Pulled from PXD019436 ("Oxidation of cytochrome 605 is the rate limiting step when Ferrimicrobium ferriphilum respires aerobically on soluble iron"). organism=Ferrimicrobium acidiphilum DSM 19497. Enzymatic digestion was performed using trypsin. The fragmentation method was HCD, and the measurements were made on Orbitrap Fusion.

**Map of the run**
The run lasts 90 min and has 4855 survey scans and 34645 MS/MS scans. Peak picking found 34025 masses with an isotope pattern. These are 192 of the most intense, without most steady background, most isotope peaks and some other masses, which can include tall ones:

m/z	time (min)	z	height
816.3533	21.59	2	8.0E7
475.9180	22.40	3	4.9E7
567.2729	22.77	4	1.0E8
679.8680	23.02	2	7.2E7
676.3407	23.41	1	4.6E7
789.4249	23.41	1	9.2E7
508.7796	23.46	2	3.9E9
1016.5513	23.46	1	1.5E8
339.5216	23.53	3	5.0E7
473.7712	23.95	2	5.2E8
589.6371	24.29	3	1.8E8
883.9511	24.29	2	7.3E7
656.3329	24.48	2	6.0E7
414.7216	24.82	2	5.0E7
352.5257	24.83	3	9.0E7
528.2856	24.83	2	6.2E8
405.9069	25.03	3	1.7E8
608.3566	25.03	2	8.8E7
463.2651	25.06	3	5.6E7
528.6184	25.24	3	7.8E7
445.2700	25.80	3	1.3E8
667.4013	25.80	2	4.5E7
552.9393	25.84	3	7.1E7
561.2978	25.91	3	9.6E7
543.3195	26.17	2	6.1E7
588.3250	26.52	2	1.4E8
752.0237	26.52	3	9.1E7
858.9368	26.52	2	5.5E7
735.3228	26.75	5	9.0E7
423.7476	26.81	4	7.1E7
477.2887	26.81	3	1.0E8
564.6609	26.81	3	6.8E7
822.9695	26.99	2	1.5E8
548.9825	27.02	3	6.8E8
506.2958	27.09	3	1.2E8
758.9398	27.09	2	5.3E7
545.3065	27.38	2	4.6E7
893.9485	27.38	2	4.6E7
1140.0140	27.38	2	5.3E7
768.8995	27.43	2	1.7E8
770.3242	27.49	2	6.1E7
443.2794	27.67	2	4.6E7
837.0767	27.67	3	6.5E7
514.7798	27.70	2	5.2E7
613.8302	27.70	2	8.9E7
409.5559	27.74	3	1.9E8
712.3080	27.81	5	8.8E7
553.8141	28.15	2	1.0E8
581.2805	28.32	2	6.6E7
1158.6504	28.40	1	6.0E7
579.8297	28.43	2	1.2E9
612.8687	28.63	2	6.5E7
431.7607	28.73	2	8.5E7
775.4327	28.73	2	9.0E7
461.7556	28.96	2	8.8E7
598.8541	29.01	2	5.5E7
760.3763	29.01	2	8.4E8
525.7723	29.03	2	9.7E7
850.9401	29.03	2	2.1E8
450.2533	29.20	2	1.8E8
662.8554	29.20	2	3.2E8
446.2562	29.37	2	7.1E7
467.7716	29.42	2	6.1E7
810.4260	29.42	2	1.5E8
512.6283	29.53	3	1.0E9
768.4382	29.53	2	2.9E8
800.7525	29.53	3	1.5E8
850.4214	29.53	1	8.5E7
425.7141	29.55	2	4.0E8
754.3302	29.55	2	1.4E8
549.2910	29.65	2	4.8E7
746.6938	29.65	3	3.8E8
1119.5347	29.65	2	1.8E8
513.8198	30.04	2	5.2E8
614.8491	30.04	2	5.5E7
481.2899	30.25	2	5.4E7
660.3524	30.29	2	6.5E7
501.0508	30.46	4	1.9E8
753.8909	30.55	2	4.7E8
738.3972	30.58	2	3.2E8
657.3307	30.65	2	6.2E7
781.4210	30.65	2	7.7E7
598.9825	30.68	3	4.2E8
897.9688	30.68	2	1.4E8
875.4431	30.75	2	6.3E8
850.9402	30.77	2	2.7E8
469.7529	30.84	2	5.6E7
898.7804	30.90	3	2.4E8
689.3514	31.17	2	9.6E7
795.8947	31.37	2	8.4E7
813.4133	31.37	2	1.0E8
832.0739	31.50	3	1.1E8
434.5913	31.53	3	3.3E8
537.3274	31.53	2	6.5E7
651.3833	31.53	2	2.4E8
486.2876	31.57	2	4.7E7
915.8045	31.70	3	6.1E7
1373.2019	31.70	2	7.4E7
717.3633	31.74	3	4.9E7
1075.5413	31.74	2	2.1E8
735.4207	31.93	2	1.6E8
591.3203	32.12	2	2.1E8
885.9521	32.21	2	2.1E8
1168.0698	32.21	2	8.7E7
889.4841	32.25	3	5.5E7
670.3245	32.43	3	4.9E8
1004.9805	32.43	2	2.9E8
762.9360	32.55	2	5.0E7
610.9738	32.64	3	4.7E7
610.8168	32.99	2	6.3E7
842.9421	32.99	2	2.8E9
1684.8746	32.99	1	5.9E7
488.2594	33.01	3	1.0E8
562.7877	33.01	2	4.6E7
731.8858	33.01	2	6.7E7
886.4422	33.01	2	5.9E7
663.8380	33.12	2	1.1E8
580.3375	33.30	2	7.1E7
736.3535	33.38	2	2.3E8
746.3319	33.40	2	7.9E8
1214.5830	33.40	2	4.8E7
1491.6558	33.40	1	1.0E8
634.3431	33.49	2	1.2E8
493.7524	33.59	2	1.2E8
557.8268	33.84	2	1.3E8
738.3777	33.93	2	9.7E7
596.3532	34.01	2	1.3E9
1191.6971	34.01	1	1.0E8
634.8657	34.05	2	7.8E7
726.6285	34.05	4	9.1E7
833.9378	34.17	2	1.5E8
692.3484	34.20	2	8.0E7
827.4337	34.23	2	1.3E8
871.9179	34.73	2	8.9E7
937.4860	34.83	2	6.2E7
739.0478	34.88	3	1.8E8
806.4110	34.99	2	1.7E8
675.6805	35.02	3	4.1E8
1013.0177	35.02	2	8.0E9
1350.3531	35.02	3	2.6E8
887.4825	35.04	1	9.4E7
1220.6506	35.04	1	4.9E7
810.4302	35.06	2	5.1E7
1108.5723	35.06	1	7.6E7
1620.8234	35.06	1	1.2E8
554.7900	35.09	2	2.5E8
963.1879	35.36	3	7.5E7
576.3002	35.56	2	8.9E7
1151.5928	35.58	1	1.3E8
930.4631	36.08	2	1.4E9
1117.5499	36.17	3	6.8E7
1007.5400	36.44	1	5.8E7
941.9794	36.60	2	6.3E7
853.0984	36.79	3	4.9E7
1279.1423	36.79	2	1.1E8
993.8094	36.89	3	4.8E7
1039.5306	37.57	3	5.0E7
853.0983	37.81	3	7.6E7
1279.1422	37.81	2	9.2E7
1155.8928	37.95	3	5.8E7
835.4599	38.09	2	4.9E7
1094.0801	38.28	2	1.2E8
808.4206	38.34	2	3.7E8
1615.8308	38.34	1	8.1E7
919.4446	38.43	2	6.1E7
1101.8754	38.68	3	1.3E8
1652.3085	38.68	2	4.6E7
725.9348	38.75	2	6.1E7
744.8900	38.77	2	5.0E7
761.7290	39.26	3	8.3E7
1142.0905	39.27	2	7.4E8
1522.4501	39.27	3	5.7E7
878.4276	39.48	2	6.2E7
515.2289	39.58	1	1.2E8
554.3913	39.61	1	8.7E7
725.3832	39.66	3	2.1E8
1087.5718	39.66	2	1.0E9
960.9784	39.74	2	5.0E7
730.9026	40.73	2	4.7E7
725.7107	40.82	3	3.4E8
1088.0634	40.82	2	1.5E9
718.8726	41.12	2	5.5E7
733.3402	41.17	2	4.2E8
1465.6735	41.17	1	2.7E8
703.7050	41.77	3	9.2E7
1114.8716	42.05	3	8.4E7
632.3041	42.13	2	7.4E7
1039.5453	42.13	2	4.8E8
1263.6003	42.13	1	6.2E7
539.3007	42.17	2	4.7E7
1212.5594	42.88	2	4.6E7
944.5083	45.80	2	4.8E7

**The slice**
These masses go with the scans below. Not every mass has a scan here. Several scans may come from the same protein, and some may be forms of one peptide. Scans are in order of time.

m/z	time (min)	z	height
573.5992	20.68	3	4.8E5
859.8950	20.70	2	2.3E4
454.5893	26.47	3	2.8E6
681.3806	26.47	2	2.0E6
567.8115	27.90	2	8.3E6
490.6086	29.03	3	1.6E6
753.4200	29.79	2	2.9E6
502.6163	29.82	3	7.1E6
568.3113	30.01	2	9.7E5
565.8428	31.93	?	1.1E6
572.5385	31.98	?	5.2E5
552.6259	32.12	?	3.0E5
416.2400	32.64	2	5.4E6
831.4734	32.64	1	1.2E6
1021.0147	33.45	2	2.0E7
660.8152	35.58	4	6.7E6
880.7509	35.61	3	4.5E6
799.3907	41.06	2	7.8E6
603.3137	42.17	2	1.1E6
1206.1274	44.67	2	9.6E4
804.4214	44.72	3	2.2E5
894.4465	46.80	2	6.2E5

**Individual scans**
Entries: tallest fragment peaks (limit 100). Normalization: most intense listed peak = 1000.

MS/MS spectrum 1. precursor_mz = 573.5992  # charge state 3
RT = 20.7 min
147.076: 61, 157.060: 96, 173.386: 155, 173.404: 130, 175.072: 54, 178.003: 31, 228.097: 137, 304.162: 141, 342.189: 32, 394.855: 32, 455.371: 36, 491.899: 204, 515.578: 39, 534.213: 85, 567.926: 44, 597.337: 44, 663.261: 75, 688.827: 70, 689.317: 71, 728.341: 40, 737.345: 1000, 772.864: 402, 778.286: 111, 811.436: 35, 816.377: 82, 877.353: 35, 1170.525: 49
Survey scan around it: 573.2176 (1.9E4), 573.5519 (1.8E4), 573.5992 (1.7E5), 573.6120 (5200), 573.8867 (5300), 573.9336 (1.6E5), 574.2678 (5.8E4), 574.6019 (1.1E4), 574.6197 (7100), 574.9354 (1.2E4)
Rank 1: SSAPTRLEVDEDDER
Conf.: secure
Explained peaks: y2 = 304.162, y4 = 534.213, y5 = 663.261, y6 = 778.286, y7 = 877.353, y12(2+) = 737.345, y12(3+) = 491.899, y13(2+) = 772.864, y13(3+) = 515.578, y14(2+) = 816.377, b2 = 175.072, y12-H2O(2+) = 728.341, b2-H2O = 157.060, b3-H2O = 228.097, a2 = 147.076, precursor-NH3(3+) = 567.926, int PTRLE = 597.337

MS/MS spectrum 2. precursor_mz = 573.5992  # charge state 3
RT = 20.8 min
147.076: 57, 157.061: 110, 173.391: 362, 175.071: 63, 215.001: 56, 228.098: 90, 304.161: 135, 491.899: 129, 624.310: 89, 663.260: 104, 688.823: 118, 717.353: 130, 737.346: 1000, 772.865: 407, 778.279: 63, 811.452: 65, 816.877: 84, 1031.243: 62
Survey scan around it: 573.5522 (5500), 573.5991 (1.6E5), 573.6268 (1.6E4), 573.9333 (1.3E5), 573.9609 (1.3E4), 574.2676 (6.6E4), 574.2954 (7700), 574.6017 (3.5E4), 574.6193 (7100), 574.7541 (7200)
Same precursor as scan 1 and at about the same time. The peaks in common include that scan's b2, y2, y5, y6, y12(2+), y12(3+) and y13(2+).
Rank 1: SSAPTRLEVDEDDER
Conf.: probable
Explained peaks: y2 = 304.161, y5 = 663.260, y6 = 778.279, y11(2+) = 688.823, y12(2+) = 737.346, y12(3+) = 491.899, y13(2+) = 772.865, b2 = 175.071, b2-H2O = 157.061, b3-H2O = 228.098, a2 = 147.076

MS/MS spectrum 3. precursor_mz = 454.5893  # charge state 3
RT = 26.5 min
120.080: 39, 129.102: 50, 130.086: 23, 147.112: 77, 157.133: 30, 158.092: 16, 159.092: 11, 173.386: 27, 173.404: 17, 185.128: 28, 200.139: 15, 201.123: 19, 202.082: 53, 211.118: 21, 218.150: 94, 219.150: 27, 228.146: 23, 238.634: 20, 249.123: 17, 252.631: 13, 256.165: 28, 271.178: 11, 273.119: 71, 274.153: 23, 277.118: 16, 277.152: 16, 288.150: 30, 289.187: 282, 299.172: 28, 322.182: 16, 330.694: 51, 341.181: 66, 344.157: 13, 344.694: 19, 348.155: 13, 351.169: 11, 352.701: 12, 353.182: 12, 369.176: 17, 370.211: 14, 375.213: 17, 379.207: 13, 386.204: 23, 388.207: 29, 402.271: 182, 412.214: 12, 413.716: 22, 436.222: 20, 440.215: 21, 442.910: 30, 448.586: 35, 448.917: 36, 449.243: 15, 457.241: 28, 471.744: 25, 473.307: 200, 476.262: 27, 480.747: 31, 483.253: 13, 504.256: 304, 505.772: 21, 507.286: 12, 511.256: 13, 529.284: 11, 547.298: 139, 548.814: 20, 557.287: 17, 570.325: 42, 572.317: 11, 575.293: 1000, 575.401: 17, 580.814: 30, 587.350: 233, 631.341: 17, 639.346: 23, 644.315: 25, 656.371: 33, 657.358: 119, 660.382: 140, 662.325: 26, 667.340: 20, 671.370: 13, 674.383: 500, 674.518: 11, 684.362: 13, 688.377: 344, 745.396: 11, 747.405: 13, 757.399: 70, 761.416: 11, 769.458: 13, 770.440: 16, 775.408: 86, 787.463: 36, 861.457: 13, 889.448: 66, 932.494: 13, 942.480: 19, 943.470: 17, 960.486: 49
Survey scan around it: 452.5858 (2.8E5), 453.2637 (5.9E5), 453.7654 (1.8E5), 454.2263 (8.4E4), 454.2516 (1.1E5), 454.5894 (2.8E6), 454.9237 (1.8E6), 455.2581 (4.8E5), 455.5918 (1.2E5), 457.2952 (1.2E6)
Rank 1: ARFEALSNAIAAK
Conf.: secure
Explained peaks: y1 = 147.112, y2 = 218.150, y3 = 289.187, y4 = 402.271, y5 = 473.307, y6 = 587.350, y7 = 674.383, y8 = 787.463, b2 = 228.146, b3 = 375.213, b4 = 504.256, b4(2+) = 252.631, b5 = 575.293, b5(2+) = 288.150, b6 = 688.377, b6(2+) = 344.694, b7 = 775.408, b7(2+) = 388.207, b8 = 889.448, b9 = 960.486, b9(2+) = 480.747, y1-H2O = 129.102, y1-NH3 = 130.086, y2-H2O = 200.139, y2-NH3 = 201.123, y3-H2O = 271.178, y6-NH3 = 570.325, y7-H2O = 656.371, y7-NH3 = 657.358, y8-H2O = 769.458, y8-NH3 = 770.440, b2-NH3 = 211.118, b5-H2O = 557.287, b7-H2O = 757.399, b7-H2O(2+) = 379.207, b8-H2O(2+) = 436.222, b9-H2O = 942.480, b9-NH3 = 943.470, b9-H2O(2+) = 471.744, a4 = 476.262, a5 = 547.298, a6 = 660.382, a8 = 861.457, a9 = 932.494, precursor-H2O(3+) = 448.586, precursor-NH3(3+) = 448.917, int AL-CO = 157.133, int AL = 185.128, int SN = 202.082, int FE-CO = 249.123, int AIA = 256.165, int SNA = 273.119, int FE = 277.118, int NAI = 299.172, int FEA = 348.155, int ALSN = 386.204, Imm-F = 120.080

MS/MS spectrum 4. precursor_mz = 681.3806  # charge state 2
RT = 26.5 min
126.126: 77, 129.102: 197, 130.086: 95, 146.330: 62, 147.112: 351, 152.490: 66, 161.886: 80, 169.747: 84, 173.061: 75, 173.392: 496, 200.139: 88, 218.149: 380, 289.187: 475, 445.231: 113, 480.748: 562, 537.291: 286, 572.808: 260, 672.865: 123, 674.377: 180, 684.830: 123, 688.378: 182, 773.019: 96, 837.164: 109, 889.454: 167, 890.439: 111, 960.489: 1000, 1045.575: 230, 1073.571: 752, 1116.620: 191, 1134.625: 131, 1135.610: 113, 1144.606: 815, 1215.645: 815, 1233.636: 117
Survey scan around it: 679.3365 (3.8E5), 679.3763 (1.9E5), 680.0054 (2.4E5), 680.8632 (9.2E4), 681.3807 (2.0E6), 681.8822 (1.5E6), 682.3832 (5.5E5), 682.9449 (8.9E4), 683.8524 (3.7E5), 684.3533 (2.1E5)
The same neutral mass as scan 3, in a different charge state and at about the same time. Recurring here: scan 3's b6, b8, b9, b9(2+), y1, y2, y3 and y7.
Rank 1: ARFEALSNAIAAK
Conf.: secure
Explained peaks: y1 = 147.112, y2 = 218.149, y3 = 289.187, y7 = 674.377, b6 = 688.378, b8 = 889.454, b8(2+) = 445.231, b9 = 960.489, b9(2+) = 480.748, b10 = 1073.571, b10(2+) = 537.291, b11 = 1144.606, b11(2+) = 572.808, b12 = 1215.645, y1-H2O = 129.102, y1-NH3 = 130.086, y2-H2O = 200.139, a10 = 1045.575, a11 = 1116.620, precursor-NH3(2+) = 672.865

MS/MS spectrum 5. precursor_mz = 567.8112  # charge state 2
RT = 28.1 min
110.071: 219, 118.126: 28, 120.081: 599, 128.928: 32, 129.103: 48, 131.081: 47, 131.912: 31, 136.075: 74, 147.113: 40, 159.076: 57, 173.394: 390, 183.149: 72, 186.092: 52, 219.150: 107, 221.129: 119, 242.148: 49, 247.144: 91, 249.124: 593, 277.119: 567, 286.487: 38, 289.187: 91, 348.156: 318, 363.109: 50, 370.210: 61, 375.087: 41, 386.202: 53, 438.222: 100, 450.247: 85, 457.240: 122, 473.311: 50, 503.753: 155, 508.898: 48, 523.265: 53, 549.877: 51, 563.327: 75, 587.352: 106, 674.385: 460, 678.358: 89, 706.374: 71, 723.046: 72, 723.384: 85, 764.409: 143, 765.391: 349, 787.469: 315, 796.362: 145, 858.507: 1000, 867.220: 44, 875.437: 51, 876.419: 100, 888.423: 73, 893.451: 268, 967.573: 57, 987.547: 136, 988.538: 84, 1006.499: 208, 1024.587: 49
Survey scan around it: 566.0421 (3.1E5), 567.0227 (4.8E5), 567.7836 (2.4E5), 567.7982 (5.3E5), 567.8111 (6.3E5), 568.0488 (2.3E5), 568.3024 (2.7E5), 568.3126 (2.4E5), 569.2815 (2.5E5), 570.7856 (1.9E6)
Compared with scan 3, this peptide measures about 227.14 Da lighter. Shared peaks include that scan's y1, y3, y5, y6, y7 and y8. Moved by the same mass: scan 3's b4 to 277.119 (b2 here), b5 to 348.156 (b3 here).
Rank 1: FEALSNAIAAK
Conf.: secure
Explained peaks: y1 = 147.113, y3 = 289.187, y5 = 473.311, y6 = 587.352, y7 = 674.385, y8 = 787.469, y9 = 858.507, y10 = 987.547, b2 = 277.119, b3 = 348.156, y1-H2O = 129.103, a2 = 249.124, int NAIA = 370.210, int ALSN = 386.202, Imm-F = 120.081

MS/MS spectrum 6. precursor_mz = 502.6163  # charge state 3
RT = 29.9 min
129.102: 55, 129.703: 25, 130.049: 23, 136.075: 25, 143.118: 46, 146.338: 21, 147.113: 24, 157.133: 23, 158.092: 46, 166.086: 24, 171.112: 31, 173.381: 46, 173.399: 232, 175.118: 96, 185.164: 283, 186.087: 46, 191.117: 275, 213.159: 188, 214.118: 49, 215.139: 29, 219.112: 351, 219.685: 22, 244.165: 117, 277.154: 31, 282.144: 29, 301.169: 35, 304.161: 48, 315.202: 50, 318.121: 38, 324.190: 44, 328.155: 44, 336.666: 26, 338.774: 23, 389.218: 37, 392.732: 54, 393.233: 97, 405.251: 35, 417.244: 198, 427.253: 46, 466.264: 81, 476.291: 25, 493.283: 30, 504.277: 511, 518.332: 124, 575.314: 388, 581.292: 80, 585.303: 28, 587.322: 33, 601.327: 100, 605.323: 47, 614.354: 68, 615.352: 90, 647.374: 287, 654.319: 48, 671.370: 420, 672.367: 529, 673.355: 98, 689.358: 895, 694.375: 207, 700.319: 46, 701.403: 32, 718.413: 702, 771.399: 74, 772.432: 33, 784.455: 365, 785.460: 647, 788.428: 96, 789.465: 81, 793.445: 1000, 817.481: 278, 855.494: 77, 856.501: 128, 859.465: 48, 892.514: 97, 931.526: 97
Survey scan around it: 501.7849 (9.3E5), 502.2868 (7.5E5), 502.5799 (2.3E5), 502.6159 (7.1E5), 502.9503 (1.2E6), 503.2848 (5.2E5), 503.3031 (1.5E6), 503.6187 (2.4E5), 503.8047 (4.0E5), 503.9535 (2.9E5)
Rank 1: KYLIEAVNASLER
Conf.: secure
Explained peaks: y1 = 175.118, y2 = 304.161, y3 = 417.244, y4 = 504.277, y5 = 575.314, y6 = 689.358, y7 = 788.428, y8 = 859.465, b3 = 405.251, b4 = 518.332, b5 = 647.374, b5(2+) = 324.190, b6 = 718.413, b7 = 817.481, b8 = 931.526, b8(2+) = 466.264, y1-NH3 = 158.092, y6-NH3(2+) = 336.666, y7-NH3 = 771.399, int LIEA = 427.253, Imm-Y = 136.075

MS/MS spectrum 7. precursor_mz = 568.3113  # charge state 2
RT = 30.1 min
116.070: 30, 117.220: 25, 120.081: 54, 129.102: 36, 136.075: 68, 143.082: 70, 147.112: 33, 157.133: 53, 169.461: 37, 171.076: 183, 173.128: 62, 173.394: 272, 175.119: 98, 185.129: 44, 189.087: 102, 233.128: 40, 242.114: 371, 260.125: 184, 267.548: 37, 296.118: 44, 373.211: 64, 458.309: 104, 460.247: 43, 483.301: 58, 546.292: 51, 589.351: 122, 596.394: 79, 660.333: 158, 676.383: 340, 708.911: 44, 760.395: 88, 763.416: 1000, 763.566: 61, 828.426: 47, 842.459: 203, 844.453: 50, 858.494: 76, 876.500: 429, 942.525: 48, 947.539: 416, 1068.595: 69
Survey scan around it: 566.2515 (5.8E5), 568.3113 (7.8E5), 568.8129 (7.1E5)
Rank 1: STALSSMAVLR
Conf.: secure
Explained peaks: y1 = 175.119, y4 = 458.309, y5 = 589.351, y6 = 676.383, y7 = 763.416, y8 = 876.500, y9 = 947.539, b2 = 189.087, b3 = 260.125, b4 = 373.211, b5 = 460.247, y8-H2O = 858.494, b2-H2O = 171.076, b3-H2O = 242.114, int AL-CO = 157.133, int AL = 185.129

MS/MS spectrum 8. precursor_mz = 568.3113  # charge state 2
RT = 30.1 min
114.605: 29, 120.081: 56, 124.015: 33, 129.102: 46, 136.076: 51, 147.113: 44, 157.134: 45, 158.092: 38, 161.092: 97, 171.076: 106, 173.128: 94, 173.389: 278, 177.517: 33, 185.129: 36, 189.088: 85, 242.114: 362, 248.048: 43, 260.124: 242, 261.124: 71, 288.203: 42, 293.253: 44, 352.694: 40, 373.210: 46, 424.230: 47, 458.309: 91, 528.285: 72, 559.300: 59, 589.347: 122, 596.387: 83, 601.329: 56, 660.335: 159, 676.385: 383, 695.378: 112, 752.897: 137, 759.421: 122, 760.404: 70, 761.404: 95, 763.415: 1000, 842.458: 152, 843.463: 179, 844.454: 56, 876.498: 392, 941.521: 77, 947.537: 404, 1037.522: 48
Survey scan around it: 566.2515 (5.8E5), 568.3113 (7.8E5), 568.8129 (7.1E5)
Same precursor as scan 7 and at about the same time. Shared peaks include scan 7's b3, b4, y4, y5, y6, y7, y8 and y9.
Rank 1: STALSSMAVLR
Conf.: secure
Explained peaks: y2 = 288.203, y4 = 458.309, y5 = 589.347, y6 = 676.385, y7 = 763.415, y8 = 876.498, y9 = 947.537, b2 = 189.088, b3 = 260.124, b4 = 373.210, y1-NH3 = 158.092, b2-H2O = 171.076, b3-H2O = 242.114, a2 = 161.092, int AL-CO = 157.134, int AL = 185.129

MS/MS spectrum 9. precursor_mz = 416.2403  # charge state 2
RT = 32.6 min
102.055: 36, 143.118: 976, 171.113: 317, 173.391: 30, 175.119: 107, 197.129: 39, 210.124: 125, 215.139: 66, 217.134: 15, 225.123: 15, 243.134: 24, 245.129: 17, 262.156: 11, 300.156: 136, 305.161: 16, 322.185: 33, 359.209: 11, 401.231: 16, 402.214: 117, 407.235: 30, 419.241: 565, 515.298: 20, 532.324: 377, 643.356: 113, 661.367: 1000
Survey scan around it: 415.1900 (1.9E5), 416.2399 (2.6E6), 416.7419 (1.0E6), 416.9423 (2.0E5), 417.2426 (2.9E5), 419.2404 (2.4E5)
Rank 1: GIELPFR
Conf.: secure
Explained peaks: y1 = 175.119, y2 = 322.185, y3 = 419.241, y4 = 532.324, y5 = 661.367, b2 = 171.113, b3 = 300.156, y2-NH3 = 305.161, y3-H2O = 401.231, y3-NH3 = 402.214, y4-NH3 = 515.298, y5-H2O = 643.356, a2 = 143.118, precursor-H2O(2+) = 407.235, int IE-CO = 215.139, int PF-CO = 217.134, int IE-H2O = 225.123, int IE = 243.134, int PF = 245.129, Imm-E = 102.055

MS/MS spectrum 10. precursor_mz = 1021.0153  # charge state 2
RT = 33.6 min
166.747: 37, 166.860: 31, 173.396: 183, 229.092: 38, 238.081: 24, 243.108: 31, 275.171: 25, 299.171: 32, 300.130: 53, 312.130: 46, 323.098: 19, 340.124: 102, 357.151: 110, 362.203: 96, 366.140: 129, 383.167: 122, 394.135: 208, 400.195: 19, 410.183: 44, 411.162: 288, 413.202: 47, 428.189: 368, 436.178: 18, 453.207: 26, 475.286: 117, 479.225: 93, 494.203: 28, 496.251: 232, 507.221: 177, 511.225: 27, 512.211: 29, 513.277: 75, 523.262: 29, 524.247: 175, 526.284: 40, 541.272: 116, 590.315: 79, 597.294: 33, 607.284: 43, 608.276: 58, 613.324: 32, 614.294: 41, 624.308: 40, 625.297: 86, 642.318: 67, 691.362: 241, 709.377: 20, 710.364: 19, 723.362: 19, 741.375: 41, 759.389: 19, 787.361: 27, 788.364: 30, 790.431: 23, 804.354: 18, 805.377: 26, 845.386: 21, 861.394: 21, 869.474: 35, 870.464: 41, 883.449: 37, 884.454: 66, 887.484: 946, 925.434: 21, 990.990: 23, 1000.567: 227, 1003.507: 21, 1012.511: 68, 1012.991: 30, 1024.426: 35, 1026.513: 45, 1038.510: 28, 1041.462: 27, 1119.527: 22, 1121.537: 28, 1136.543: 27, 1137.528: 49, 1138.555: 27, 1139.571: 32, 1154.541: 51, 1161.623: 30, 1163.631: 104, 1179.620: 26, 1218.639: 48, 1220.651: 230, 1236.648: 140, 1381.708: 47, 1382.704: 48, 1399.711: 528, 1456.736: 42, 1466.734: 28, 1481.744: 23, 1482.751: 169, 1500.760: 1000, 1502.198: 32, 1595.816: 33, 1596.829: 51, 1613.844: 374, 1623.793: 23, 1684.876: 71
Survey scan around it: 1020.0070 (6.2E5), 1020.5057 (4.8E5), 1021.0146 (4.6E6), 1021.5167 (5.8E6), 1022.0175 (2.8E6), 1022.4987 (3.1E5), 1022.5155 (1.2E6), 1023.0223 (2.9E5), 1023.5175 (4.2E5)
Rank 1: unassigned

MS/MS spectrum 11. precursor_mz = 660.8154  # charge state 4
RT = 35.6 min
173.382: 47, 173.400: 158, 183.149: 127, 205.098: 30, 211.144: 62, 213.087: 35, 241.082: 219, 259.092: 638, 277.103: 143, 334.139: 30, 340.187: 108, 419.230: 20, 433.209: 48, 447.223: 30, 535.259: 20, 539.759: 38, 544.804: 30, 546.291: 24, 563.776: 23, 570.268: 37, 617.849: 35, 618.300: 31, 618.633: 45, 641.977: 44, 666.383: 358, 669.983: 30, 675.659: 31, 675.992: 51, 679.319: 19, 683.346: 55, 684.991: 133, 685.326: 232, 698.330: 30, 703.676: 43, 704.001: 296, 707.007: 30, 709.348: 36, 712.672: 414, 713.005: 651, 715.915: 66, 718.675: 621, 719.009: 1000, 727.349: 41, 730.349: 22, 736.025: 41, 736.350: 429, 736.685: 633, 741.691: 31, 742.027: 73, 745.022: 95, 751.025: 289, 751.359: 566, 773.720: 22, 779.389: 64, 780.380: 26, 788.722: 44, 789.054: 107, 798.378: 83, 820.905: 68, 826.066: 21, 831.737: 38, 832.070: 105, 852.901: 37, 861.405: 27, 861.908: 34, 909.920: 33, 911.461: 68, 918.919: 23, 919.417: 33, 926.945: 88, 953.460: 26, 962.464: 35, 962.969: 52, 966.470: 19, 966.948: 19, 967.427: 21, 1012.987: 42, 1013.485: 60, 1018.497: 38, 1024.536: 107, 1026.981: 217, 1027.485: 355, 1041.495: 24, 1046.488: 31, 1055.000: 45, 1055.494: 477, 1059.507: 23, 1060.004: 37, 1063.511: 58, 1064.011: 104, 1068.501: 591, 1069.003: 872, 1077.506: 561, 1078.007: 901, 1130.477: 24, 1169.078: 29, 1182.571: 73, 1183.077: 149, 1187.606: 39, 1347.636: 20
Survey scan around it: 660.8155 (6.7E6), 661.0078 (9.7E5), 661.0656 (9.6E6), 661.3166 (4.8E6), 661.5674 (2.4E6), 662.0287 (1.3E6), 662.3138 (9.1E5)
Rank 1: FGLDHLDLIYC(+57.02)HRPDAETPIEE
Conf.: secure
Explained peaks: y2 = 277.103, y18(3+) = 736.685, b2 = 205.098, b4 = 433.209, b5 = 570.268, b6 = 683.346, b7 = 798.378, b8 = 911.461, b9 = 1024.536, b10 = 1187.606, b11 = 1347.636, b13(2+) = 820.905, b15(2+) = 926.945, b15(3+) = 618.300, b16(2+) = 962.464, b16(3+) = 641.977, b17(2+) = 1026.981, b17(3+) = 684.991, b18(2+) = 1077.506, b18(3+) = 718.675, b19(3+) = 751.025, b20(2+) = 1182.571, b20(3+) = 788.722, b21(3+) = 831.737, y2-H2O = 259.092, y17-NH3(2+) = 1027.485, b8-H2O(2+) = 447.223, b16-H2O(2+) = 953.460, b18-H2O(2+) = 1068.501, b18-NH3(2+) = 1069.003, int PI-CO = 183.149, int PI = 211.144, int PD = 213.087, int PIE = 340.187, b15(3+) isotope = 618.633, b17(3+) isotope = 685.326, b18(3+) isotope = 719.009, b19(3+) isotope = 751.359, b20(3+) isotope = 789.054, b21(3+) isotope = 832.070, b16(2+) isotope = 962.969, b18(2+) isotope = 1078.007, b20(2+) isotope = 1183.077

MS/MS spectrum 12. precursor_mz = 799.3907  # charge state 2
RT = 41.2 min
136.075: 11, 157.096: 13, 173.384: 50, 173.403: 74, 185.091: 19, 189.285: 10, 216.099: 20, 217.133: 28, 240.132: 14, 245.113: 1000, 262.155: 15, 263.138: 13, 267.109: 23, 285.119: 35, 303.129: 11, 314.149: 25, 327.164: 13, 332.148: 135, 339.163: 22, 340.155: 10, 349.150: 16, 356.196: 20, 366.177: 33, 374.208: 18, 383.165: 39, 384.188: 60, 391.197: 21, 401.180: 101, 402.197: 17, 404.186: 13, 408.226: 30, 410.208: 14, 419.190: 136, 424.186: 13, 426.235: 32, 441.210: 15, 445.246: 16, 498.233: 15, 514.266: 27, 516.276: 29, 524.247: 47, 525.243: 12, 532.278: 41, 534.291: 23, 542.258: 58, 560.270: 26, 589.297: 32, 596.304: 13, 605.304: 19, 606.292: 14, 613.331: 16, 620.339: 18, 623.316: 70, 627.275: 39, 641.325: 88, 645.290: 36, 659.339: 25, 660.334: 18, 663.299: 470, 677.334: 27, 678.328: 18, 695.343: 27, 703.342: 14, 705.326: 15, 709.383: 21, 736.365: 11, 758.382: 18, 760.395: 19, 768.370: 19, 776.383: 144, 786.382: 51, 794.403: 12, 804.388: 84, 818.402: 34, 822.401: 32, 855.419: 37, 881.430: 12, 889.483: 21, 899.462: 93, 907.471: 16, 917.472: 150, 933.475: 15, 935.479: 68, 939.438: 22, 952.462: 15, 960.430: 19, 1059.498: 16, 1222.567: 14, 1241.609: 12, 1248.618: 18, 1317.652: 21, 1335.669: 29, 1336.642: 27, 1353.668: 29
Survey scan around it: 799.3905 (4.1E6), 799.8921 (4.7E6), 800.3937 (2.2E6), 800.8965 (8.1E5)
Rank 1: GGTSVGTVYLPFSSPE
Conf.: secure
Explained peaks: y2 = 245.113, y3 = 332.148, y6 = 663.299, y7 = 776.383, y8 = 939.438, b3 = 216.099, b4 = 303.129, b5 = 402.197, b7 = 560.270, b8 = 659.339, b9 = 822.401, b10 = 935.479, b14 = 1353.668, y6-H2O = 645.290, y7-H2O = 758.382, b4-H2O = 285.119, b5-H2O = 384.188, b6-H2O = 441.210, b7-H2O = 542.258, b8-H2O = 641.325, b9-H2O = 804.388, b10-H2O = 917.472, b13-H2O = 1248.618, b14-H2O = 1335.669, a9 = 794.403, int VG = 157.096, int SP = 185.091, int VY = 263.138, int YLP = 374.208, int PFSS = 419.190, int LPFS = 445.246, Imm-Y = 136.075

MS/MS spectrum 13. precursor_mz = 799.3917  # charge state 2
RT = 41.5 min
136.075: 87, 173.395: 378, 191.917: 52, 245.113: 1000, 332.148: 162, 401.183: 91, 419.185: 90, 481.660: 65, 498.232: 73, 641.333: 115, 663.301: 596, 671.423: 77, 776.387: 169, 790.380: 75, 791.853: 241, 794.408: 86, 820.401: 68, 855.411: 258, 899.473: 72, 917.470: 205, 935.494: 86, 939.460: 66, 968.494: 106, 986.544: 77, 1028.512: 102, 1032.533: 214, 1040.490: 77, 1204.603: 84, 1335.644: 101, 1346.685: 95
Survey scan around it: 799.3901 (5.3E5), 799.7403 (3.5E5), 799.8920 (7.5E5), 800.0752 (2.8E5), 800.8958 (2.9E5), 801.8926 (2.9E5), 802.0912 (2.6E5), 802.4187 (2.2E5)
Same precursor as scan 12 and at about the same time. Recurring here: scan 12's b10, y2, y3, y6 and y7.
Rank 1: GGTSVGTVYLPFSSPE
Conf.: probable
Explained peaks: y2 = 245.113, y3 = 332.148, y4 = 419.185, y6 = 663.301, y7 = 776.387, y8 = 939.460, b10 = 935.494, b11 = 1032.533, b8-H2O = 641.333, b10-H2O = 917.470, b14-H2O = 1335.644, precursor-H2O(2+) = 790.380, Imm-Y = 136.075

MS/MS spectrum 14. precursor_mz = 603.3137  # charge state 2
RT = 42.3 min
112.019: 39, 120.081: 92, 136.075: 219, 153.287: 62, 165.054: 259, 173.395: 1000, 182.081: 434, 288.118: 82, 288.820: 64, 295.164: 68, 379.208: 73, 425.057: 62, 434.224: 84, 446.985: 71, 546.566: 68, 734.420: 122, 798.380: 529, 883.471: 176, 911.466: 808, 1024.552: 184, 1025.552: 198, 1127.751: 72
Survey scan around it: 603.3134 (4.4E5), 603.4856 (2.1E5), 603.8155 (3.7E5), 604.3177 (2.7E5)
Relative to scan 11, the neutral mass is about 1434.62 Da lighter. Shared peaks include scan 11's b7, b8 and b9.
Rank 1: FGLDHLDLIY
Conf.: favoured
Explained peaks: y1 = 182.081, y2 = 295.164, b7 = 798.380, b8 = 911.466, b9 = 1024.552, a8 = 883.471, Imm-F = 120.081, Imm-Y = 136.075, b9 isotope = 1025.552

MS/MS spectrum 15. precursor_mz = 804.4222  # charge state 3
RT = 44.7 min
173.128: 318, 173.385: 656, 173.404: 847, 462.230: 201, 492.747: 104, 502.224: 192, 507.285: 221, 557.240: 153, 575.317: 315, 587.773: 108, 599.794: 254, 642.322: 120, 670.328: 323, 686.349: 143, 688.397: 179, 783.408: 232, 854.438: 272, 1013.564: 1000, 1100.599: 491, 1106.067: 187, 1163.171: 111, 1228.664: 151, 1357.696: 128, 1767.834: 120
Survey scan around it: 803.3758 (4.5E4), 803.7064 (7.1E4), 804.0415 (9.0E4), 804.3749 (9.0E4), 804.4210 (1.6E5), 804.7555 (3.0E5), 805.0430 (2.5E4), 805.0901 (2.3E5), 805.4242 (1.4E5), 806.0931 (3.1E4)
Rank 1: TVPEAMQILAEQSPDLILTDAR
Conf.: probable
Explained peaks: y4 = 462.230, y5 = 575.317, y6 = 688.397, y9 = 1013.564, y9(2+) = 507.285, y10 = 1100.599, y11 = 1228.664, y12 = 1357.696, y20(2+) = 1106.067, a2 = 173.128, int PEAMQ = 557.240, int PEAMQI = 670.328

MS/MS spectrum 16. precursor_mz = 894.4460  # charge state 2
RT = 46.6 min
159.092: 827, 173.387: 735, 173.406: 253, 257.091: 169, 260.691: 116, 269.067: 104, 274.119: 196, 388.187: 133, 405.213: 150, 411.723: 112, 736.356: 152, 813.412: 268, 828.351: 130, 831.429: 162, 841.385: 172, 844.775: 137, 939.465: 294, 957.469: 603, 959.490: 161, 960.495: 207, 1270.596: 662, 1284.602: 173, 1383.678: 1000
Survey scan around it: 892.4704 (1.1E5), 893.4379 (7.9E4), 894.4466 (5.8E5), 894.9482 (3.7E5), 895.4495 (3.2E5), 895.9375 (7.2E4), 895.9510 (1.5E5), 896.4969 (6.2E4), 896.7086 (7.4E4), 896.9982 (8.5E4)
Rank 1: VPPENLYGSPSEIWSL
Conf.: probable
Explained peaks: y3 = 405.213, y7 = 831.429, b7 = 813.412, b9 = 957.469, b12 = 1270.596, b13 = 1383.678, b9-H2O = 939.465, int WS = 274.119, Imm-W = 159.092

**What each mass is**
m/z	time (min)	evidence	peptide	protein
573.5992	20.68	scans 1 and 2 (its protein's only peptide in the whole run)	SSAPTRLEVDEDDER	cobN (rests on one peptide)
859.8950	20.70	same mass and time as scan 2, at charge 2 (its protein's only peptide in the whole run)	SSAPTRLEVDEDDER	cobN (rests on one peptide)
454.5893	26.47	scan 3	ARFEALSNAIAAK	mca1
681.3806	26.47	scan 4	ARFEALSNAIAAK	mca1
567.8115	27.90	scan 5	FEALSNAIAAK	mca1
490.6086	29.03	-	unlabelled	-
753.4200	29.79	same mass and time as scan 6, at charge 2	KYLIEAVNASLER	gpr1
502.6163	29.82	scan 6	KYLIEAVNASLER	gpr1
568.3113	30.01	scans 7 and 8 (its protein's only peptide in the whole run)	STALSSMAVLR	arsB (rests on one peptide)
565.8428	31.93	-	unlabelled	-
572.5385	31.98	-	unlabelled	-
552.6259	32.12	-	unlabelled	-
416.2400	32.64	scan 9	GIELPFR	mca1
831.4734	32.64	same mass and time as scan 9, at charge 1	GIELPFR	mca1
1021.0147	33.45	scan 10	unlabelled	-
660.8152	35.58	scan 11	FGLDHLDLIYC(+57.02)HRPDAETPIEE	gpr1
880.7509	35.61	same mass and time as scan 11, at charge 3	FGLDHLDLIYC(+57.02)HRPDAETPIEE	gpr1
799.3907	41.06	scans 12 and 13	GGTSVGTVYLPFSSPE	yerB
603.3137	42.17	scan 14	FGLDHLDLIY (uncertain)	gpr1, if the peptide is right
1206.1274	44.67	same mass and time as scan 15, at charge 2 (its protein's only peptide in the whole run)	TVPEAMQILAEQSPDLILTDAR	nreC2 (rests on one peptide)
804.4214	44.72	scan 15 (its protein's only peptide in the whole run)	TVPEAMQILAEQSPDLILTDAR	nreC2 (rests on one peptide)
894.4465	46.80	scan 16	VPPENLYGSPSEIWSL	yerB

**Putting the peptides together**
- Scans 3, 4, 5 and 9: 3 peptides of Mycothiol S-conjugate amidase (mca1, A0A0D8FYB5). These scans cover residues 183-202 of its 282 residues.
- Scans 6 and 11: 2 peptides of L-glyceraldehyde 3-phosphate reductase (gpr1, A0A0D8FWV0). These scans cover residues 100-134 of its 321 residues. Scan 14 may belong here too.
- Scans 12, 13 and 16: 2 peptides of Putative lipoprotein YerB (yerB, A0A0D8FX20). These scans cover residues 203-218 and 238-253 of its 376 residues.